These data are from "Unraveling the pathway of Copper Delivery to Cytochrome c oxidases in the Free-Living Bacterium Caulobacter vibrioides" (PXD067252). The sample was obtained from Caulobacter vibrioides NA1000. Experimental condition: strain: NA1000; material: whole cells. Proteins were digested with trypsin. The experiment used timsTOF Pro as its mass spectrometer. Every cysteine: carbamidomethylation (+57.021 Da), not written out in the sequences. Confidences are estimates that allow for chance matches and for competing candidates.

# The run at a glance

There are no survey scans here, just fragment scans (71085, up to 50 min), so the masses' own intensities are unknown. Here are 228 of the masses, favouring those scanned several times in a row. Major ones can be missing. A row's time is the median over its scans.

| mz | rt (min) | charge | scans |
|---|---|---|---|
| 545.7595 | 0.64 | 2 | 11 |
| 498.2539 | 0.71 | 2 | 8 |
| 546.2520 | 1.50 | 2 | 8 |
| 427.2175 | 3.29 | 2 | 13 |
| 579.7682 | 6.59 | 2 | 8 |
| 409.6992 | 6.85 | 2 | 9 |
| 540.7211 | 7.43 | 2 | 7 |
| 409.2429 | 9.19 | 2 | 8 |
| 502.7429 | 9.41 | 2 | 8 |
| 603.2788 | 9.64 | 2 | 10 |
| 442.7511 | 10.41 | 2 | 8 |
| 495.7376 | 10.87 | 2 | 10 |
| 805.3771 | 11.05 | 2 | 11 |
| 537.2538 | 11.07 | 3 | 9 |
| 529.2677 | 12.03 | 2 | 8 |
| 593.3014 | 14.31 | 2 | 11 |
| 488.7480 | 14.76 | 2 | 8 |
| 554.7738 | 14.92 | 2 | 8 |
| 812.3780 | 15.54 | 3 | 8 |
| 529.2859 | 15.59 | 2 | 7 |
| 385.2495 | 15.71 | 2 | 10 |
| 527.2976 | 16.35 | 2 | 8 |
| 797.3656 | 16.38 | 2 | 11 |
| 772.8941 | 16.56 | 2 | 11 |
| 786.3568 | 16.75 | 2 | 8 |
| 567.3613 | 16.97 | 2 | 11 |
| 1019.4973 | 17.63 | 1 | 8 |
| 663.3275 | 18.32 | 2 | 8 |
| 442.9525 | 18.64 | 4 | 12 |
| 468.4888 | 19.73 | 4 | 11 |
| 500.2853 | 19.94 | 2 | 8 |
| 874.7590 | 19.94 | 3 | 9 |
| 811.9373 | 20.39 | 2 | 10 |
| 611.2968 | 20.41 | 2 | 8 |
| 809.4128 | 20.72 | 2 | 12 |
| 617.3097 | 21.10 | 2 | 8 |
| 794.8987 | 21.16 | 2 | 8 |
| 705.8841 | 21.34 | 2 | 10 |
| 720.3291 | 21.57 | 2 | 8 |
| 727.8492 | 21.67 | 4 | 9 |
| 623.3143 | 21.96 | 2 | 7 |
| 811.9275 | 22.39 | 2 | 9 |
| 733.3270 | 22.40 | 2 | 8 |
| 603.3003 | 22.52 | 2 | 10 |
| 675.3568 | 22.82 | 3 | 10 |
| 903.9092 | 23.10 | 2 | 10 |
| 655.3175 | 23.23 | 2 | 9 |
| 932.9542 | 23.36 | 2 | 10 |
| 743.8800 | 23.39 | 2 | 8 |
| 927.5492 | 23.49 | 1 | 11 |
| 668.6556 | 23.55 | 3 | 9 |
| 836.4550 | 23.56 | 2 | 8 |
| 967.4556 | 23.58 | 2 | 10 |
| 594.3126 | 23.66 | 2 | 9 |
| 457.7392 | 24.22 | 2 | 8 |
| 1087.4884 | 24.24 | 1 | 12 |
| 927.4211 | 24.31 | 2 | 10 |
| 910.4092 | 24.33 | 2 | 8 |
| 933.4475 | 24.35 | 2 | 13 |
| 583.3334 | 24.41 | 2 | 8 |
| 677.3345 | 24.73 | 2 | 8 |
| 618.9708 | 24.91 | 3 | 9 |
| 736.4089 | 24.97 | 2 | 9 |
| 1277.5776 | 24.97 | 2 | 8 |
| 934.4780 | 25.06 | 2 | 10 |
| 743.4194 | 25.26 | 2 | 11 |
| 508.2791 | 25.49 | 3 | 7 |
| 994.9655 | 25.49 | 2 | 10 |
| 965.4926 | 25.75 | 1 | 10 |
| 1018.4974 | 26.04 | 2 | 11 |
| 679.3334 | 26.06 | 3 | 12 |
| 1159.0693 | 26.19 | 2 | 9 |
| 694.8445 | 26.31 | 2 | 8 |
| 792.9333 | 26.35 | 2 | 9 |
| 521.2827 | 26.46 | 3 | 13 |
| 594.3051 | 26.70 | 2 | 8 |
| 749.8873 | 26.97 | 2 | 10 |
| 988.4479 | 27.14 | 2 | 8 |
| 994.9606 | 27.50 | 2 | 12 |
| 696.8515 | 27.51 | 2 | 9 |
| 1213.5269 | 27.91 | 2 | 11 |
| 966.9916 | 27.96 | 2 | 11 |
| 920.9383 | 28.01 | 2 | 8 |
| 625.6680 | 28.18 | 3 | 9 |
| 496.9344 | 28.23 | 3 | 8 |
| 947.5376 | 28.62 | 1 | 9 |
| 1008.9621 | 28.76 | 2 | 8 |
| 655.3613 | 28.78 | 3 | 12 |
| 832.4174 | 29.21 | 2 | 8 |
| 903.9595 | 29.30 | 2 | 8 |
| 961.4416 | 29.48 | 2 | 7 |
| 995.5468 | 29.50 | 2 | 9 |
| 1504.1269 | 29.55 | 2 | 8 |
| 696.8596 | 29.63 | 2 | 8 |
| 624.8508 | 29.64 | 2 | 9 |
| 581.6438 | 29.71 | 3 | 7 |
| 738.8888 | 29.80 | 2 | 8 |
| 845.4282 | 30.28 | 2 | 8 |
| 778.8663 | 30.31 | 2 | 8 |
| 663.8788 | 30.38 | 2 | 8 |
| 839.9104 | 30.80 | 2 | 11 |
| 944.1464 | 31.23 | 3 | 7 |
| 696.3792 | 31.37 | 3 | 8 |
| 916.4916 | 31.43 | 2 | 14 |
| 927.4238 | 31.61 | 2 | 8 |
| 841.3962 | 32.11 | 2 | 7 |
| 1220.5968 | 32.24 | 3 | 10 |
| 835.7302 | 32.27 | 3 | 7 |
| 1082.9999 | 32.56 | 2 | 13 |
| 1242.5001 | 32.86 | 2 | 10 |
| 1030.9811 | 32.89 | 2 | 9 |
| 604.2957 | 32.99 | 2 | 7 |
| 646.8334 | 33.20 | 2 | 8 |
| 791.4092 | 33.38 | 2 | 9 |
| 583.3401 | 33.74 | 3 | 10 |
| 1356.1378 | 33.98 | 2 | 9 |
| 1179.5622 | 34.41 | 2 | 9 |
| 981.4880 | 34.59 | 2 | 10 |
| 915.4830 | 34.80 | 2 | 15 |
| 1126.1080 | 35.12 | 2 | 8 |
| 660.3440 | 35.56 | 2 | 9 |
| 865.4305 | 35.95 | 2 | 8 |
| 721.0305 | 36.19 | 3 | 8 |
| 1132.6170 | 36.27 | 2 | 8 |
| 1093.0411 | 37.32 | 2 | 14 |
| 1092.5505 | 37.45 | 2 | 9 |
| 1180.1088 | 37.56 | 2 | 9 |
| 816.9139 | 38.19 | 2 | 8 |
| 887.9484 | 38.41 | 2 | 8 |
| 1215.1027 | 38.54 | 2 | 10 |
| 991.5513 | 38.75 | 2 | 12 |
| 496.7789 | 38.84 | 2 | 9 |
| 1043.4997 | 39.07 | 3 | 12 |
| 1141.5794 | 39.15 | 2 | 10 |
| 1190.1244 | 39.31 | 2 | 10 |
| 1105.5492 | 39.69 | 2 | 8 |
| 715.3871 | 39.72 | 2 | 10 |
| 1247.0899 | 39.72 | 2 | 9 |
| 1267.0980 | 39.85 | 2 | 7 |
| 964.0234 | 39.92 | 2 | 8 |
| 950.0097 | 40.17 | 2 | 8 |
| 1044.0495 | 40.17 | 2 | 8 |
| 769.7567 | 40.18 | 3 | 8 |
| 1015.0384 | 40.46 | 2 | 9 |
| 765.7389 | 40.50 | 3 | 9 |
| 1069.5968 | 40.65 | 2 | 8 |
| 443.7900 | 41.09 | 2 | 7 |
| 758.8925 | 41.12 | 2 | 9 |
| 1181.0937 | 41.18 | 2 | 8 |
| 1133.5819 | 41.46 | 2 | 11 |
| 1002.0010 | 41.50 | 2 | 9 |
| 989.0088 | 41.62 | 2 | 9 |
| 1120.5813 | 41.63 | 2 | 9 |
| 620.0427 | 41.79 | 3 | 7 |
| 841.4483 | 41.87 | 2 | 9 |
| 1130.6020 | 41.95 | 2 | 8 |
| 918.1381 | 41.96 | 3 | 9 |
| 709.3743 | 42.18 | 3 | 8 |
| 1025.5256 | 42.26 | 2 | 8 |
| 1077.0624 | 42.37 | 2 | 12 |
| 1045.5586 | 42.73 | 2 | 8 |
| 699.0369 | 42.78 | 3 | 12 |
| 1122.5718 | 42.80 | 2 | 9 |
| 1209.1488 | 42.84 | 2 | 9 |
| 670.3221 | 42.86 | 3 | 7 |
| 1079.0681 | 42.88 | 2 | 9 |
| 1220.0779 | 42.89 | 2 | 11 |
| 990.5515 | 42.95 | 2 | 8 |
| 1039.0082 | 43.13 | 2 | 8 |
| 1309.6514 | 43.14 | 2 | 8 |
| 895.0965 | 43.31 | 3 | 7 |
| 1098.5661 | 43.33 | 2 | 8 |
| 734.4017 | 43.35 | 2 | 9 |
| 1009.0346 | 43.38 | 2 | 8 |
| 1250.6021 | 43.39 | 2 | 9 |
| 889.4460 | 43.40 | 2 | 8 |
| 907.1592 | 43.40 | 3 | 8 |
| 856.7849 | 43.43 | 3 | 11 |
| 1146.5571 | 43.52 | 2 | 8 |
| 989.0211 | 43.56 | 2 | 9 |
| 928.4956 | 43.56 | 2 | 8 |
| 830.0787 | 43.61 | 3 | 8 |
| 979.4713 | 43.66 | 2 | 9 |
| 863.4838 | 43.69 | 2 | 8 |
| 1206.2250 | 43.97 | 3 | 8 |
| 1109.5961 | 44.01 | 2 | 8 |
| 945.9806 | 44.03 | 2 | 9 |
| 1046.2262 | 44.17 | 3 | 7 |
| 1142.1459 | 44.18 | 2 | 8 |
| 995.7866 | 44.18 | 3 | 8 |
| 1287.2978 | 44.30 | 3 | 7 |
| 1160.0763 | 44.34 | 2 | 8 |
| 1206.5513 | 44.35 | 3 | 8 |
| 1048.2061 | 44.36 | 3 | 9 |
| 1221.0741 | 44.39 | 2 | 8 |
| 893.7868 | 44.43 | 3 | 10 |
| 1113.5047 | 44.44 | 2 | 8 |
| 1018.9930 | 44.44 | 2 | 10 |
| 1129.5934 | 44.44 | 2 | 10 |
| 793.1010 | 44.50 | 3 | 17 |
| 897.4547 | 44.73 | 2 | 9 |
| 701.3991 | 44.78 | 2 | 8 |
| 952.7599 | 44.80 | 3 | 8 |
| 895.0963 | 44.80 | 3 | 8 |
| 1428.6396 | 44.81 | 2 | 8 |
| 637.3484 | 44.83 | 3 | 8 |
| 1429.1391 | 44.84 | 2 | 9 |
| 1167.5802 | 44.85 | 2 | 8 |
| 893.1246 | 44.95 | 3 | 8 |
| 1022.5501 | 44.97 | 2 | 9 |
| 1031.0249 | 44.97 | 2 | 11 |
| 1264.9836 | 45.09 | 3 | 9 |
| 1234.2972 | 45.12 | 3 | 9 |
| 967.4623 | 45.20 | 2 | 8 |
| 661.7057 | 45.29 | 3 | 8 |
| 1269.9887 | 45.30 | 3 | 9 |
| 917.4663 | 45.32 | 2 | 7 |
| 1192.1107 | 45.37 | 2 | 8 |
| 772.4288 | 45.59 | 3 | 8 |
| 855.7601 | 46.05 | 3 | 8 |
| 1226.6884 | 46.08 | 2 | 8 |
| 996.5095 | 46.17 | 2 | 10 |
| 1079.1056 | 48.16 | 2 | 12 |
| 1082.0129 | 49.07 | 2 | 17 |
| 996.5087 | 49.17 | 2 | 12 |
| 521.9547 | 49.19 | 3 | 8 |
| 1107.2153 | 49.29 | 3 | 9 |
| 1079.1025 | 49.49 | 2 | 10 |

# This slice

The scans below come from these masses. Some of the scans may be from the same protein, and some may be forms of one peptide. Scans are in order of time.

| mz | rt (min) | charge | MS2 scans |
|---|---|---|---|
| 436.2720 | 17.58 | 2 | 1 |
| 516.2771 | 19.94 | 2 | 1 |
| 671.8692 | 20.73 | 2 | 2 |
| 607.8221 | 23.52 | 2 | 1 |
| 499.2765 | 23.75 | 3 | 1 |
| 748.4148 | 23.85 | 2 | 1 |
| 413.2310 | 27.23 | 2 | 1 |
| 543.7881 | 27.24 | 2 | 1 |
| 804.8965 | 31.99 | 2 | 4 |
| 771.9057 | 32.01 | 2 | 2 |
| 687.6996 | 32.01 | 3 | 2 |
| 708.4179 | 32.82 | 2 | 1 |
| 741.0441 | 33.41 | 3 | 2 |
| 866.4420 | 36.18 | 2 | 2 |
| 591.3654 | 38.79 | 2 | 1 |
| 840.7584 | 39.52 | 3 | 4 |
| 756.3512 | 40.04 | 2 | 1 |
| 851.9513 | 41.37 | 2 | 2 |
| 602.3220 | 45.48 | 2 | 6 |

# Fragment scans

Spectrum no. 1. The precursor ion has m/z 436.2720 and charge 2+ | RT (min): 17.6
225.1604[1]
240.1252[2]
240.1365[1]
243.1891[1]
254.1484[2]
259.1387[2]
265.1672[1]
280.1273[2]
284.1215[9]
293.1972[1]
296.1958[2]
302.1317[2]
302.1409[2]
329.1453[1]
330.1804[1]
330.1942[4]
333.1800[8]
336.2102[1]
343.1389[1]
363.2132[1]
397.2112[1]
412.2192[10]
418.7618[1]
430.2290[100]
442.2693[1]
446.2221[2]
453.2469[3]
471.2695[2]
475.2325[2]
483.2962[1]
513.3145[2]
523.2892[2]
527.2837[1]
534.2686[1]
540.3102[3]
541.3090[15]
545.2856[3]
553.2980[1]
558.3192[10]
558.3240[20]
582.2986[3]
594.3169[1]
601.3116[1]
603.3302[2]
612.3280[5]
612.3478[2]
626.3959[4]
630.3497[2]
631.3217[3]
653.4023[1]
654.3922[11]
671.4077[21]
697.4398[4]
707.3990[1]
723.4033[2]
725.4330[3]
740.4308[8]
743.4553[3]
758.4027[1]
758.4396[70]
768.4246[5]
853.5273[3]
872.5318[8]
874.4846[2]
Proposed peptide: none found

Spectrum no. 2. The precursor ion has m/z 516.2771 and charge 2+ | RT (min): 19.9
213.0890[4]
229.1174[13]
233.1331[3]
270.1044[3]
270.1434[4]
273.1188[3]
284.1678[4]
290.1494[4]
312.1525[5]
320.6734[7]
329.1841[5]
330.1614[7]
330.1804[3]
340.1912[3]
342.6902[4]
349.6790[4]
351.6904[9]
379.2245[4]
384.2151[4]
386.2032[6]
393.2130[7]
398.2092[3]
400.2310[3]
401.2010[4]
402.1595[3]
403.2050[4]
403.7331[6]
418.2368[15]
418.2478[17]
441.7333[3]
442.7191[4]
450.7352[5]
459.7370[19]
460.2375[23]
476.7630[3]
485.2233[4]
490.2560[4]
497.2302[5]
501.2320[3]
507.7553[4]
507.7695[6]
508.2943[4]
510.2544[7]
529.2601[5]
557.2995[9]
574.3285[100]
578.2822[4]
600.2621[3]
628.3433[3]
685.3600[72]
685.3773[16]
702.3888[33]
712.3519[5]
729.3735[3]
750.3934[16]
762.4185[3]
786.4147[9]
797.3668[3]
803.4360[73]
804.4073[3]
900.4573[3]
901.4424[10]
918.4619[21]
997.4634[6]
Proposed peptide: LDTQGVKDR
How sure: 99%
From: Small ribosomal subunit protein uS12 (rpsL, B8H416)
Interpreted peaks: b_2 at 229.1174; y_2-NH3 at 273.1188; y_2 at 290.1494; b_3-H2O at 312.1525; b_3 at 330.1614; y_6-H2O(2+) at 342.6902; int(TQGV) at 386.2032; y_7-H2O(2+) at 393.2130; y_3-H2O at 400.2310; int(DTQG) at 402.1595; y_3 at 418.2368; y_8-H2O(2+) at 450.7352; y_8(2+) at 459.7370; b_5-H2O at 497.2302; p-NH3(2+) at 507.7695; y_5-NH3 at 557.2995; y_5 at 574.3285; y_6-NH3 at 685.3600; y_6 at 702.3888; y_7-NH3 at 786.4147; y_7 at 803.4360; y_8-H2O at 900.4573; y_8-NH3 at 901.4424; y_8 at 918.4619

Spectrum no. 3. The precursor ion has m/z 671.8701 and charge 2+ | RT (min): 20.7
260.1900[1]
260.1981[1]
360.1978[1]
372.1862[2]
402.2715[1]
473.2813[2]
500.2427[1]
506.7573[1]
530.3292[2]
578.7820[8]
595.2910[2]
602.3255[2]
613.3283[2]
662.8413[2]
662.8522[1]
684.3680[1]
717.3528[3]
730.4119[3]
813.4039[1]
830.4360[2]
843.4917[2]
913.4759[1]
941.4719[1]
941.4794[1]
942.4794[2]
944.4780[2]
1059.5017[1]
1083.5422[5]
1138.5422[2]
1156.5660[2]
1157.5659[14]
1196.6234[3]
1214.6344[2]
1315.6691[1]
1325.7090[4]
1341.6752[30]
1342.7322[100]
Proposed peptide: KAGDQIAEQAAIK
How sure: 90%
From: Isocitrate lyase (CCNA_01841, A0A0H3C983)
Interpreted peaks: y_2 at 260.1981; b_4 at 372.1862; y_4 at 402.2715; b_5 at 500.2427; b_10(2+) at 506.7573; y_5 at 530.3292; b_6 at 613.3283; b_7 at 684.3680; y_7 at 730.4119; b_8 at 813.4039; y_8 at 843.4917; a_9 at 913.4759; b_9 at 941.4719; b_11 at 1083.5422; b_12 at 1196.6234; y_12 at 1214.6344; p at 1342.7322
Another precursor seems to contribute: GKPDNLDEIGQR [z=2] - y_3 at 360.1978; y_4 at 473.2813; y_5 at 602.3255; y_6 at 717.3528; y_7 at 830.4360; y_8 at 944.4780; y_9 at 1059.5017; y_10 at 1156.5660

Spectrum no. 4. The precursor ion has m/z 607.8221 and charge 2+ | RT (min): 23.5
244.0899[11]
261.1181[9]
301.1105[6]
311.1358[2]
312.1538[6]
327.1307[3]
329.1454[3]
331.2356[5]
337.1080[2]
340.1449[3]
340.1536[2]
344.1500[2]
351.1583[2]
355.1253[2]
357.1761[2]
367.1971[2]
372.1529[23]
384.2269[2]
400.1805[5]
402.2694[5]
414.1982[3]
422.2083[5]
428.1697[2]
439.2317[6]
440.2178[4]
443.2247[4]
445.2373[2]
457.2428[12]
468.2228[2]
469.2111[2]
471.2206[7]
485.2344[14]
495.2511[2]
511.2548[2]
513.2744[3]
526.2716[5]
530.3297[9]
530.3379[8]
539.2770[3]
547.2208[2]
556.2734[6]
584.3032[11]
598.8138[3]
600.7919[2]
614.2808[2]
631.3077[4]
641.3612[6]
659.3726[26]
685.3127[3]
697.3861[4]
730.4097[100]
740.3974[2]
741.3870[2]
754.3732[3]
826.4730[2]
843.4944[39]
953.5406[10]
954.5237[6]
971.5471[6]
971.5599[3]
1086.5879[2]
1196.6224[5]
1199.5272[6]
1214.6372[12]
Relative to scan 3, this peptide measures about 128.10 Da lighter. The peaks in common include scan 3's y_4, y_5, y_7 and y_8. Shifted by that mass: scan 3's b_4 to 244.0899 (b_3 here), b_5 to 372.1529 (b_4 here), b_6 to 485.2344 (b_5 here), b_7 to 556.2734 (b_6 here), b_8 to 685.3127 (b_7 here).
Proposed peptide: AGDQIAEQAAIK
How sure: 99%
From: Isocitrate lyase (CCNA_01841, A0A0H3C983)
Interpreted peaks: b_3 at 244.0899; int(AEQ-H2O) at 311.1358; int(AEQ) at 329.1454; y_3 at 331.2356; b_4-NH3 at 355.1253; int(DQI) at 357.1761; b_4 at 372.1529; int(QAAI) at 384.2269; int(AEQA) at 400.1805; y_4 at 402.2694; int(GDQI) at 414.1982; a_5 at 457.2428; b_5 at 485.2344; y_5 at 530.3297; b_6 at 556.2734; p-H2O(2+) at 598.8138; y_6-H2O at 641.3612; y_6 at 659.3726; b_7 at 685.3127; y_7 at 730.4097; y_8-NH3 at 826.4730; y_8 at 843.4944; y_9-H2O at 953.5406; y_9-NH3 at 954.5237; y_9 at 971.5471; y_10 at 1086.5879; p at 1214.6372

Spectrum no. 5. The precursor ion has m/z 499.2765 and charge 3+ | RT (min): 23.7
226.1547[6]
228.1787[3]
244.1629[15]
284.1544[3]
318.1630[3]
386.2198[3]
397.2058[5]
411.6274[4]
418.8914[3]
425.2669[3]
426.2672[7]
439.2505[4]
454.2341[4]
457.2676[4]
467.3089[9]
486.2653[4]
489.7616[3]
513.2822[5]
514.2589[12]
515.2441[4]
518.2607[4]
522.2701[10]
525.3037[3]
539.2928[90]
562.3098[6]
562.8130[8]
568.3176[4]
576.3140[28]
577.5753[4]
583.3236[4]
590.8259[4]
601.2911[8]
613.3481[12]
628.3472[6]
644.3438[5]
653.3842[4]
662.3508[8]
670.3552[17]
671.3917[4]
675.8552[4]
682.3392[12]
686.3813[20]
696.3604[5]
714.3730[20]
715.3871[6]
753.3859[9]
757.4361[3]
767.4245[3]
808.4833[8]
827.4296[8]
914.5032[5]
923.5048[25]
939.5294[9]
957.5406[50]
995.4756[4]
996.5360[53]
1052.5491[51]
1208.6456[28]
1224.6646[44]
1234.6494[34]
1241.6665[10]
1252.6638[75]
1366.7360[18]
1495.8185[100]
Proposed peptide: RVPADLRDEVTPK
How sure: 99%
From: ATP-dependent protease ATPase subunit HslU (hslU, B8GW06)
Interpreted peaks: y_2-H2O at 226.1547; a_2 at 228.1787; y_2 at 244.1629; int(PADL) at 397.2058; y_4-H2O at 426.2672; int(LRDE) at 514.2589; b_9-NH3(2+) at 518.2607; b_5-NH3 at 522.2701; b_5 at 539.2928; b_10(2+) at 576.3140; y_12(2+) at 670.3552; b_7 at 808.4833; y_7-NH3 at 827.4296; b_8 at 923.5048; y_8-H2O at 939.5294; y_8 at 957.5406; b_9 at 1052.5491; a_11 at 1224.6646; b_11-H2O at 1234.6494; b_11 at 1252.6638; p at 1495.8185

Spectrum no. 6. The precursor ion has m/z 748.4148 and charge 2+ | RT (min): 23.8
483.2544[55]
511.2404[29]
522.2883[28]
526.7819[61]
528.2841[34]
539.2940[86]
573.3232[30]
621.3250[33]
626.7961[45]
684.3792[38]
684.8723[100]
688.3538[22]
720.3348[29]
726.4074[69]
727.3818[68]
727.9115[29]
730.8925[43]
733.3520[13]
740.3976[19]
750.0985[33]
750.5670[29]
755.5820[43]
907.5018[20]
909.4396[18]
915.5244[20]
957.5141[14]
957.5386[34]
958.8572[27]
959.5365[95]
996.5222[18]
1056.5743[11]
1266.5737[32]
Proposed peptide: RVPADLRDEVTPK
How sure: 90%
From: ATP-dependent protease ATPase subunit HslU (hslU, B8GW06)
Interpreted peaks: b_9(2+) at 526.7819; b_5 at 539.2940; y_5 at 573.3232; y_6 at 688.3538; y_8 at 957.5386

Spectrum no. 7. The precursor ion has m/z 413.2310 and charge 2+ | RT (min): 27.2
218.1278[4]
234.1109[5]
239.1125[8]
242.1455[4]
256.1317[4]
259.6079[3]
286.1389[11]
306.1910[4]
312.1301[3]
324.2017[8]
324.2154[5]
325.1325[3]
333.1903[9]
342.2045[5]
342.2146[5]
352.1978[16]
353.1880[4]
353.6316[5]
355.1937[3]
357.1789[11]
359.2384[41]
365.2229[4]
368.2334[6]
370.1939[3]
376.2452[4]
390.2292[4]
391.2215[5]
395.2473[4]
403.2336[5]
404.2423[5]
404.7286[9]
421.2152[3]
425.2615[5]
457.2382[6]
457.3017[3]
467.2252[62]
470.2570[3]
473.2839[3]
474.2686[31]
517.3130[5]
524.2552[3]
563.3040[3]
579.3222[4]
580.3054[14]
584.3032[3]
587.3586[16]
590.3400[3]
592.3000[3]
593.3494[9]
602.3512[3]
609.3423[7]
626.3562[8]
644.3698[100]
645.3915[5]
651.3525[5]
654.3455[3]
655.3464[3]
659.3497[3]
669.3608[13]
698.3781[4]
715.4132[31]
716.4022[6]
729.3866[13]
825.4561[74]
Proposed peptide: THLDIAR
How sure: 95%
From: Isocitrate lyase (CCNA_01841, A0A0H3C983)
Interpreted peaks: b_2 at 239.1125; a_3 at 324.2017; int(LDI) at 342.2045; y_3-NH3 at 342.2146; b_3 at 352.1978; y_3 at 359.2384; y_4-NH3 at 457.2382; b_4 at 467.2252; y_4 at 474.2686; b_5 at 580.3054; y_5 at 587.3586; b_6 at 651.3525; p at 825.4561

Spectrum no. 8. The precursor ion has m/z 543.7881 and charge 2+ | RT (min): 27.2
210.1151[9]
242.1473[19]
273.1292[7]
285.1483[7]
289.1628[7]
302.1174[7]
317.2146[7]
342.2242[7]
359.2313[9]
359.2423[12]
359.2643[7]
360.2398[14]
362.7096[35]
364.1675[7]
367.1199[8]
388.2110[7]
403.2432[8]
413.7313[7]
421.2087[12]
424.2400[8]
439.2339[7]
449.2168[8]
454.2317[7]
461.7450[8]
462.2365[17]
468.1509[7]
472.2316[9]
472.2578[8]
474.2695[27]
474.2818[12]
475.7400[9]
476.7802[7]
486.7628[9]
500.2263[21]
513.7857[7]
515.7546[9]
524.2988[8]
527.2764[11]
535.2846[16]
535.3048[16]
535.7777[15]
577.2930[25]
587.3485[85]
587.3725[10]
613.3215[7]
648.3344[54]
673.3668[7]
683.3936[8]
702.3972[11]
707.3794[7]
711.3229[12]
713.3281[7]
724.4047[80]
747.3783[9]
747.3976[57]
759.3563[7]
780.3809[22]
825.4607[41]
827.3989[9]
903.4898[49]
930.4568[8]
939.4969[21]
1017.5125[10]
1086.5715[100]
Compared with scan 7, this peptide measures about 261.11 Da heavier. The peaks in common include scan 7's y_3, y_4 and y_5. Moved by the same mass: that scan's b_2 to 500.2263 (b_4 here), b_3 to 613.3215 (b_5 here).
Proposed peptide: FNTHLDIAR
How sure: 99%
From: Isocitrate lyase (CCNA_01841, A0A0H3C983)
Interpreted peaks: y_3 at 359.2423; y_6(2+) at 362.7096; b_7(2+) at 421.2087; y_8-NH3(2+) at 461.7450; a_4 at 472.2316; y_4 at 474.2695; b_4 at 500.2263; p-NH3(2+) at 535.2846; y_5 at 587.3485; b_5 at 613.3215; y_6-NH3 at 707.3794; b_6-NH3 at 711.3229; y_6 at 724.4047; y_7 at 825.4607; y_8 at 939.4969; p at 1086.5715

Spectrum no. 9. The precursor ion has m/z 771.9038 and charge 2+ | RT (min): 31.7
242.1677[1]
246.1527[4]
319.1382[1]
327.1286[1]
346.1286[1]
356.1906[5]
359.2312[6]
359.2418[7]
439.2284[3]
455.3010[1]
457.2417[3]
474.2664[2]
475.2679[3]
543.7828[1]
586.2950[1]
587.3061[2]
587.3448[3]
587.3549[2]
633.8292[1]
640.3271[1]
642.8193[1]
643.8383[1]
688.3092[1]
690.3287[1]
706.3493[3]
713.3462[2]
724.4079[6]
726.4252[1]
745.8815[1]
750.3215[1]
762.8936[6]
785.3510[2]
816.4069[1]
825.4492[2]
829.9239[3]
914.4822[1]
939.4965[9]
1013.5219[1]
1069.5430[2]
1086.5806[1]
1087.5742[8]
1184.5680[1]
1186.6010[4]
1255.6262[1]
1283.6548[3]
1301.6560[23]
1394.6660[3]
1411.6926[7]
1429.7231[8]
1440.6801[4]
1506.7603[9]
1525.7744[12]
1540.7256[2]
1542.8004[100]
Relative to scan 8, the neutral mass is about 456.23 Da heavier. Recurring here: scan 8's y_3, y_4, y_5, y_6, y_7 and y_8. Moved by the same mass: scan 8's b_5 to 1069.5430 (b_9 here).
Proposed peptide: LQNTFNTHLDIAR
How sure: 99%
From: Isocitrate lyase (CCNA_01841, A0A0H3C983)
Interpreted peaks: y_2 at 246.1527; b_3 at 356.1906; y_3 at 359.2418; b_4-H2O at 439.2284; b_4 at 457.2417; y_4 at 474.2664; y_9(2+) at 543.7828; b_5-H2O at 586.2950; y_5 at 587.3549; b_11-H2O(2+) at 640.3271; y_11-NH3(2+) at 642.8193; y_12-H2O(2+) at 706.3493; y_6 at 724.4079; p-H2O(2+) at 762.8936; y_7 at 825.4492; y_8 at 939.4965; b_9 at 1069.5430; y_9 at 1086.5806; b_10 at 1184.5680; y_11-H2O at 1283.6548; y_11 at 1301.6560; y_12-H2O at 1411.6926; y_12 at 1429.7231; p at 1542.8004

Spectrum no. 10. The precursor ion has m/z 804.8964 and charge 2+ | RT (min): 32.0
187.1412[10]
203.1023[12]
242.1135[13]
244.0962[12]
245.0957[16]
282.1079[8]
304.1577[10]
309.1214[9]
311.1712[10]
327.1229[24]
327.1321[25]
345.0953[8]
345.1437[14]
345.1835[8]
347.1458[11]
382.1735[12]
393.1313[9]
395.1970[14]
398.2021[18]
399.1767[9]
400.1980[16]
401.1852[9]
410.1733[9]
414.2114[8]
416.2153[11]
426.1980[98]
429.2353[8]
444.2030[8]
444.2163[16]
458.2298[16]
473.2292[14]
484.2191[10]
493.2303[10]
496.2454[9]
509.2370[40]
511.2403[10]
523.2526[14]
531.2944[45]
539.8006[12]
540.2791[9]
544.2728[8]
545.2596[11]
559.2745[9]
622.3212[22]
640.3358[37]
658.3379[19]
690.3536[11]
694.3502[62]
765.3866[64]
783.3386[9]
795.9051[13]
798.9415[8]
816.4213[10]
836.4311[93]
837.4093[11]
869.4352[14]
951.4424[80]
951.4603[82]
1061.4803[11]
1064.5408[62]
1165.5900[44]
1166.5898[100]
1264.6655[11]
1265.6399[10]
Proposed peptide: GGETVTIDAAYVQER
How sure: 99%
From: ATP-dependent protease ATPase subunit HslU (hslU, B8GW06)
Interpreted peaks: b_3 at 244.0962; y_2 at 304.1577; b_4-H2O at 327.1321; b_4 at 345.1437; y_3-H2O at 414.2114; a_5 at 416.2153; b_5-H2O at 426.1980; int(VTID) at 429.2353; b_5 at 444.2030; y_4 at 531.2944; b_6 at 545.2596; b_7-H2O at 640.3358; b_7 at 658.3379; y_5 at 694.3502; y_6 at 765.3866; p-H2O(2+) at 795.9051; y_7 at 836.4311; y_8 at 951.4603; y_9 at 1064.5408; y_10 at 1165.5900; y_11 at 1264.6655

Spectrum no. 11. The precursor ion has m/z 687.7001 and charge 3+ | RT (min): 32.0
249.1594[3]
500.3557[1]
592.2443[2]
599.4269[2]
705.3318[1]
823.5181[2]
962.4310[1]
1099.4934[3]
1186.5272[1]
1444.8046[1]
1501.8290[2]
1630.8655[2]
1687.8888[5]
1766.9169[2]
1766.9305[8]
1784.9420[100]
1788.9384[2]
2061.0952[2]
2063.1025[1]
Proposed peptide: YIPGEGHNLQEHSVVLIR
How sure: 90%
From: Small ribosomal subunit protein uS12 (rpsL, B8H416)
Interpreted peaks: a_2 at 249.1594; y_4 at 500.3557; int(PGEGHN) at 592.2443; y_5 at 599.4269; y_7 at 823.5181; y_12 at 1444.8046; y_13 at 1501.8290; y_14 at 1630.8655; y_15 at 1687.8888; y_16-H2O at 1766.9305; y_16 at 1784.9420; p at 2061.0952

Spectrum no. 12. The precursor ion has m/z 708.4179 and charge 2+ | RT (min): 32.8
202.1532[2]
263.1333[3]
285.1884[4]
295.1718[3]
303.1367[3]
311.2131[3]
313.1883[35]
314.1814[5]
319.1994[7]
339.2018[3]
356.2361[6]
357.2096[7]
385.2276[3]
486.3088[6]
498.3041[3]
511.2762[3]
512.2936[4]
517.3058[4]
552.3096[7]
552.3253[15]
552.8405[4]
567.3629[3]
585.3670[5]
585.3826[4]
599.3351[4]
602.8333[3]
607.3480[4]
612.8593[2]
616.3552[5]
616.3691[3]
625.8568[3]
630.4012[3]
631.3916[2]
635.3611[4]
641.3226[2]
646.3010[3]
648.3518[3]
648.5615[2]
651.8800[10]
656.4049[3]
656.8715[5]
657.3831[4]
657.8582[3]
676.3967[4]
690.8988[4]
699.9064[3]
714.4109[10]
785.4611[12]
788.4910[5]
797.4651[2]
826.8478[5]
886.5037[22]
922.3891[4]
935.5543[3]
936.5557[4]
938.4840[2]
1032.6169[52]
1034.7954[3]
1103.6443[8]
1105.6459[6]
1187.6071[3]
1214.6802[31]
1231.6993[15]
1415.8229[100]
Proposed peptide: LAQAPFLKVEATK
How sure: 99%
From: ATP-dependent protease ATPase subunit HslU (hslU, B8GW06)
Interpreted peaks: a_3 at 285.1884; b_3-H2O at 295.1718; b_3 at 313.1883; y_3 at 319.1994; int(PFLK) at 486.3088; y_10(2+) at 552.3253; y_11-H2O(2+) at 607.3480; y_11(2+) at 616.3552; b_12(2+) at 635.3611; y_12(2+) at 651.8800; y_6-H2O at 657.3831; p-NH3(2+) at 699.9064; y_7 at 788.4910; y_8 at 935.5543; y_9 at 1032.6169; y_10 at 1103.6443; y_11-NH3 at 1214.6802; y_11 at 1231.6993; p at 1415.8229

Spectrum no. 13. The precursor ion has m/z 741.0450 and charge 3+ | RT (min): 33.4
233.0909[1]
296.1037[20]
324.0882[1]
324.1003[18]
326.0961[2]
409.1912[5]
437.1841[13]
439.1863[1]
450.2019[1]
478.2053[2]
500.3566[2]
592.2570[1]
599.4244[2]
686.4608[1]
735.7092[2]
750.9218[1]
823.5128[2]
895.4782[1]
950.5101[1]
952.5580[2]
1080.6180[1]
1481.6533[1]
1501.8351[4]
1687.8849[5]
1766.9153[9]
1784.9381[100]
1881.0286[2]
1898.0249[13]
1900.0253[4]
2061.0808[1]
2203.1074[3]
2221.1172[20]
Compared with scan 11, this peptide measures about 160.03 Da heavier. Recurring here: scan 11's y_4, y_5, y_7, y_13, y_15 and y_16.
Proposed peptide: CYIPGEGHNLQEHSVVLIR
How sure: 99%
From: Small ribosomal subunit protein uS12 (rpsL, B8H416)
Interpreted peaks: a_2 at 296.1037; b_2 at 324.1003; a_3 at 409.1912; b_3 at 437.1841; int(PGEGH) at 478.2053; y_4 at 500.3566; y_5 at 599.4244; y_6 at 686.4608; y_7 at 823.5128; y_8 at 952.5580; y_9 at 1080.6180; y_13 at 1501.8351; y_15 at 1687.8849; y_16-H2O at 1766.9153; y_16 at 1784.9381; y_17 at 1898.0249; y_18 at 2061.0808; p at 2221.1172

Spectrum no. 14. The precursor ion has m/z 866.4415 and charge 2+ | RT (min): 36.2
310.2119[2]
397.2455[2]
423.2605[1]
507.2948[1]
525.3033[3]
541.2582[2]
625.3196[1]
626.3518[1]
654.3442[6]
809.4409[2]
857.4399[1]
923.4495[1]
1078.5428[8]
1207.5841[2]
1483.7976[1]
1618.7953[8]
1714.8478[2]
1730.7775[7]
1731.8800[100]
Proposed peptide: IPVSQEPGDLASDYIK
How sure: 99%
From: Isocitrate lyase (CCNA_01841, A0A0H3C983)
Interpreted peaks: b_3 at 310.2119; b_4 at 397.2455; y_3 at 423.2605; b_5-H2O at 507.2948; b_5 at 525.3033; int(PVSQE) at 541.2582; y_5 at 625.3196; a_6 at 626.3518; b_6 at 654.3442; y_7 at 809.4409; p-H2O(2+) at 857.4399; b_9 at 923.4495; y_10 at 1078.5428; y_11 at 1207.5841; y_15 at 1618.7953; p at 1731.8800

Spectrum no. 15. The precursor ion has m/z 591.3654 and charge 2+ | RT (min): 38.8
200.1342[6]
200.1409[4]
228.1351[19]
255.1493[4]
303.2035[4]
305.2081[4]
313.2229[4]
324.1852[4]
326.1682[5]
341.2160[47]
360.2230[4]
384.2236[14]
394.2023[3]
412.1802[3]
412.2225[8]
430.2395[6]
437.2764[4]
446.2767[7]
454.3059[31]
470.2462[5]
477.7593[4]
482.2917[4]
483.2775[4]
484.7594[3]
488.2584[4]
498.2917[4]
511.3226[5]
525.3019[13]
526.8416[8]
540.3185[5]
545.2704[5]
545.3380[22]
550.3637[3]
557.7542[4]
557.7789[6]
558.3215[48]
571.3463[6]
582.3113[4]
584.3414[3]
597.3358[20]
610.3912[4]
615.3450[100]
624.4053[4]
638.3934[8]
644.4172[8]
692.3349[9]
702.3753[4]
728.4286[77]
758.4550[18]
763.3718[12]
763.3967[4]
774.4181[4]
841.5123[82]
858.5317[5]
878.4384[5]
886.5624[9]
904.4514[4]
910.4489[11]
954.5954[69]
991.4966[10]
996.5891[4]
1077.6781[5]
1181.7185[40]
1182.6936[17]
Proposed peptide: NILLIGPTGVGK
How sure: 99%
From: ATP-dependent protease ATPase subunit HslU (hslU, B8GW06)
Interpreted peaks: a_2 at 200.1409; b_2 at 228.1351; y_3 at 303.2035; a_3 at 313.2229; b_3 at 341.2160; y_4 at 360.2230; b_4-NH3 at 437.2764; b_4 at 454.3059; y_6-H2O at 540.3185; b_5-NH3 at 550.3637; y_6 at 558.3215; y_7-H2O at 597.3358; y_7 at 615.3450; b_6 at 624.4053; y_8 at 728.4286; y_9 at 841.5123; y_10 at 954.5954; p at 1181.7185

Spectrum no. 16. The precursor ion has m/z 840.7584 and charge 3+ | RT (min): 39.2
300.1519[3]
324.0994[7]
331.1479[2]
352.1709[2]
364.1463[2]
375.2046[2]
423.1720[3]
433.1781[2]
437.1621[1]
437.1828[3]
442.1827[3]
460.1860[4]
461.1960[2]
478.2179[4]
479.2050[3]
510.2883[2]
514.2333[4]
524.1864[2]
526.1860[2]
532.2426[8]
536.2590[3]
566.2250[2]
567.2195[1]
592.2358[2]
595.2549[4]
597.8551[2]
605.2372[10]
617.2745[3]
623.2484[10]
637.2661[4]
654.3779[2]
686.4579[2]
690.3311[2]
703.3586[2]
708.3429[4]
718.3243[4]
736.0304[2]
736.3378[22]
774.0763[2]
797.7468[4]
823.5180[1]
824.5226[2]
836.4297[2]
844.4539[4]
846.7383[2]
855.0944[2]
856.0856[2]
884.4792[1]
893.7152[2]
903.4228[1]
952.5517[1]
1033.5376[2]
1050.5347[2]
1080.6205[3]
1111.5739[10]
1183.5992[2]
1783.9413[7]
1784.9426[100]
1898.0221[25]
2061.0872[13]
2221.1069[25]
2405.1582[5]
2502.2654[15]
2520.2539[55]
Relative to scan 13, the neutral mass is about 299.14 Da heavier. The peaks in common include scan 13's y_6, y_7, y_8, y_9, y_16, y_17 and y_18. Moved by the same mass: scan 13's b_2 to 623.2484 (b_5 here), b_3 to 736.3378 (b_6 here).
Proposed peptide: EAVCYIPGEGHNLQEHSVVLIR
How sure: 90%
From: Small ribosomal subunit protein uS12 (rpsL, B8H416)
Interpreted peaks: b_3 at 300.1519; int(CY) at 324.0994; int(VCY) at 423.1720; int(CYI) at 437.1828; b_4-H2O at 442.1827; b_4 at 460.1860; a_5 at 595.2549; b_5-H2O at 605.2372; b_5 at 623.2484; y_11(2+) at 654.3779; y_6 at 686.4579; a_6 at 708.3429; b_6-H2O at 718.3243; b_6 at 736.3378; y_21(3+) at 797.7468; y_7 at 823.5180; y_15(2+) at 844.4539; y_8 at 952.5517; y_9 at 1080.6205; y_16 at 1784.9426; y_17 at 1898.0221; y_18 at 2061.0872; y_19 at 2221.1069; p at 2520.2539

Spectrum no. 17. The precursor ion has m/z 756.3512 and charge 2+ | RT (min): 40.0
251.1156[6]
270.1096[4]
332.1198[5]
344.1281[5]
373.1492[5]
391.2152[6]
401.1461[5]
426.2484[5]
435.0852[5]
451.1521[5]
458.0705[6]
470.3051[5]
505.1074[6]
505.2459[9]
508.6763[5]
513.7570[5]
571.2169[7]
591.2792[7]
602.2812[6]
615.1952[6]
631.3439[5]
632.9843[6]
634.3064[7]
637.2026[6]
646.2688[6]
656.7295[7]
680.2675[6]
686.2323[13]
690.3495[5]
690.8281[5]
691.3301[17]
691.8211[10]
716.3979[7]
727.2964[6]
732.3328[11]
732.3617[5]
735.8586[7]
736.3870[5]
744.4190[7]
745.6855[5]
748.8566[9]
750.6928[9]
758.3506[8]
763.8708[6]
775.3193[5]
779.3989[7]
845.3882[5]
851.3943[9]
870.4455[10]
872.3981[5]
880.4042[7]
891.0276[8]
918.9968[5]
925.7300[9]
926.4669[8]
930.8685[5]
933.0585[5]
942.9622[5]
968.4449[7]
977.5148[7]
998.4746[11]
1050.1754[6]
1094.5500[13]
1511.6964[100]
Proposed peptide: MPN[Deamidated]GLFAFQDGTGR
How sure: 75%
Other possibilities: anything else [25%]
From: Isocitrate lyase (CCNA_01841, A0A0H3C983), if the peptide is right
Interpreted peaks: b_3 at 344.1281; b_4 at 401.1461; y_5 at 505.2459; y_13(2+) at 690.8281; b_7 at 732.3328; y_8 at 851.3943; y_9 at 998.4746; p at 1511.6964

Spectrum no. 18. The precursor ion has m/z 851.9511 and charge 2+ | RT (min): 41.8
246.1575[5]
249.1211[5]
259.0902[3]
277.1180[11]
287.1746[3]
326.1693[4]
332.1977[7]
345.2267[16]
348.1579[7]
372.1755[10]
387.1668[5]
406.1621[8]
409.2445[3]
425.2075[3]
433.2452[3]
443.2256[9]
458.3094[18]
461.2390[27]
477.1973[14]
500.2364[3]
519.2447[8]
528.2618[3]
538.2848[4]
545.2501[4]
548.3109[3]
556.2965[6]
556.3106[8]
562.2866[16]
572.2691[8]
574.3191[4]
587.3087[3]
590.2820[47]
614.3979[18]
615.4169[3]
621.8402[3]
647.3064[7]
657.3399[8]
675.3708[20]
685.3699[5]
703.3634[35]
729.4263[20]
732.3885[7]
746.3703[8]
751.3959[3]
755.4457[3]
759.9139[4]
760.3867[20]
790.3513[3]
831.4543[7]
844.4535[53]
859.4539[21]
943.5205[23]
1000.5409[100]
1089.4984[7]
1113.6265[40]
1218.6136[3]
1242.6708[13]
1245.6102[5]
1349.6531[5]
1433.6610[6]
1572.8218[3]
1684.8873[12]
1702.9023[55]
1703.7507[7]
Proposed peptide: LAFEELGVDDGVIVAR
How sure: 99%
From: Isocitrate lyase (CCNA_01841, A0A0H3C983)
Interpreted peaks: y_2 at 246.1575; int(FE-CO) at 249.1211; int(EE) at 259.0902; int(FE) at 277.1180; b_3 at 332.1977; y_3 at 345.2267; int(AFE) at 348.1579; int(EEL) at 372.1755; int(FEE) at 406.1621; a_4 at 433.2452; b_4-H2O at 443.2256; y_4 at 458.3094; b_4 at 461.2390; int(AFEE) at 477.1973; int(FEEL) at 519.2447; y_11-H2O(2+) at 548.3109; a_5 at 562.2866; b_5-H2O at 572.2691; b_5 at 590.2820; y_6 at 614.3979; y_12(2+) at 621.8402; a_6 at 675.3708; b_6 at 703.3634; y_7 at 729.4263; a_7 at 732.3885; b_7 at 760.3867; y_8 at 844.4535; b_8 at 859.4539; y_9 at 943.5205; y_10 at 1000.5409; y_11 at 1113.6265; y_12 at 1242.6708; b_12 at 1245.6102; p at 1702.9023

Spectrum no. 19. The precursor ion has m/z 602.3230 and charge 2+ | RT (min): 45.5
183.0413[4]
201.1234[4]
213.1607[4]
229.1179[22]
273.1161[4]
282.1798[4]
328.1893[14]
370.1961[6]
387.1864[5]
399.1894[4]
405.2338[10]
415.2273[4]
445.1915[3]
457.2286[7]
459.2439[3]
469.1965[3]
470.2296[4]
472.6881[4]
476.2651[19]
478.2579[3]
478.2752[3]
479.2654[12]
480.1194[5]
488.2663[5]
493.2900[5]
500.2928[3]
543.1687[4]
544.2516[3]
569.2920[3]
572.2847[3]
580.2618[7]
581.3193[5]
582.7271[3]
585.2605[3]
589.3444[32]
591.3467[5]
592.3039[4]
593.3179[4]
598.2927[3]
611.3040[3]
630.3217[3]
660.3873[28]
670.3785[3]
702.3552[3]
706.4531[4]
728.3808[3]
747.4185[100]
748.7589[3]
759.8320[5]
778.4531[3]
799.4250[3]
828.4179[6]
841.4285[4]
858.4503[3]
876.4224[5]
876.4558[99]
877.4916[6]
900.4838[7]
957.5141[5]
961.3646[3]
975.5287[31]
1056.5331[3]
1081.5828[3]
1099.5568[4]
Proposed peptide: DLVESALAMVR
How sure: 99%
From: ATP-dependent protease ATPase subunit HslU (hslU, B8GW06)
Interpreted peaks: a_2 at 201.1234; int(LV) at 213.1607; b_2 at 229.1179; b_3 at 328.1893; int(VESA) at 387.1864; y_3 at 405.2338; b_4 at 457.2286; y_4-NH3 at 459.2439; y_4 at 476.2651; y_9-H2O(2+) at 479.2654; y_9(2+) at 488.2663; b_5 at 544.2516; y_5 at 589.3444; p-H2O(2+) at 593.3179; y_6 at 660.3873; b_7 at 728.3808; y_7 at 747.4185; b_8 at 799.4250; y_8-H2O at 858.4503; y_8 at 876.4558; y_9-H2O at 957.5141; y_9 at 975.5287

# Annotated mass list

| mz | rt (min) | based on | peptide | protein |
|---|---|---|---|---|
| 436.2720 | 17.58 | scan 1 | unlabelled | - |
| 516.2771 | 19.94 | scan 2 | LDTQGVKDR | rpsL |
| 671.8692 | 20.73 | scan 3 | KAGDQIAEQAAIK | Isocitrate lyase (A0A0H3C983) |
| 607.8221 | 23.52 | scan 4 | AGDQIAEQAAIK | Isocitrate lyase (A0A0H3C983) |
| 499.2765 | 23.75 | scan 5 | RVPADLRDEVTPK | hslU |
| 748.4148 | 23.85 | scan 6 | RVPADLRDEVTPK | hslU |
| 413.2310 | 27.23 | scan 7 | THLDIAR | Isocitrate lyase (A0A0H3C983) |
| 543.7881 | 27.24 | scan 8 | FNTHLDIAR | Isocitrate lyase (A0A0H3C983) |
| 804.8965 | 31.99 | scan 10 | GGETVTIDAAYVQER | hslU |
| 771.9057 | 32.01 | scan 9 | LQNTFNTHLDIAR | Isocitrate lyase (A0A0H3C983) |
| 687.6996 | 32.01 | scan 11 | YIPGEGHNLQEHSVVLIR | rpsL |
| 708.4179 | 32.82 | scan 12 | LAQAPFLKVEATK | hslU |
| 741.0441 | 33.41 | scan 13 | CYIPGEGHNLQEHSVVLIR | rpsL |
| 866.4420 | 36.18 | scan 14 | IPVSQEPGDLASDYIK | Isocitrate lyase (A0A0H3C983) |
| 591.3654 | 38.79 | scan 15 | NILLIGPTGVGK | hslU |
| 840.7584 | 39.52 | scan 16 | EAVCYIPGEGHNLQEHSVVLIR | rpsL |
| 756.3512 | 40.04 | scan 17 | MPN[Deamidated]GLFAFQDGTGR (uncertain) | Isocitrate lyase (A0A0H3C983), if the peptide is right |
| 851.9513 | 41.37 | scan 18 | LAFEELGVDDGVIVAR | Isocitrate lyase (A0A0H3C983) |
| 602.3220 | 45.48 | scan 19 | DLVESALAMVR | hslU |

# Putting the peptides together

- Scans 2, 11, 13 and 16: 4 peptides of Small ribosomal subunit protein uS12 (rpsL, B8H416). These scans cover residues 62-83 and 102-110 of its 123 residues.
- Scans 3, 4, 7, 8, 9, 14 and 18: 7 peptides of Isocitrate lyase (CCNA_01841, A0A0H3C983). These scans cover residues 37-49, 159-171, 247-262 and 274-289 of its 539 residues. Scan 17 may belong here too.
- Scans 5, 6, 10, 12, 15 and 19: 5 peptides of ATP-dependent protease ATPase subunit HslU (hslU, B8GW06). These scans cover residues 39-63, 73-85, 102-112 and 401-415 of its 430 residues.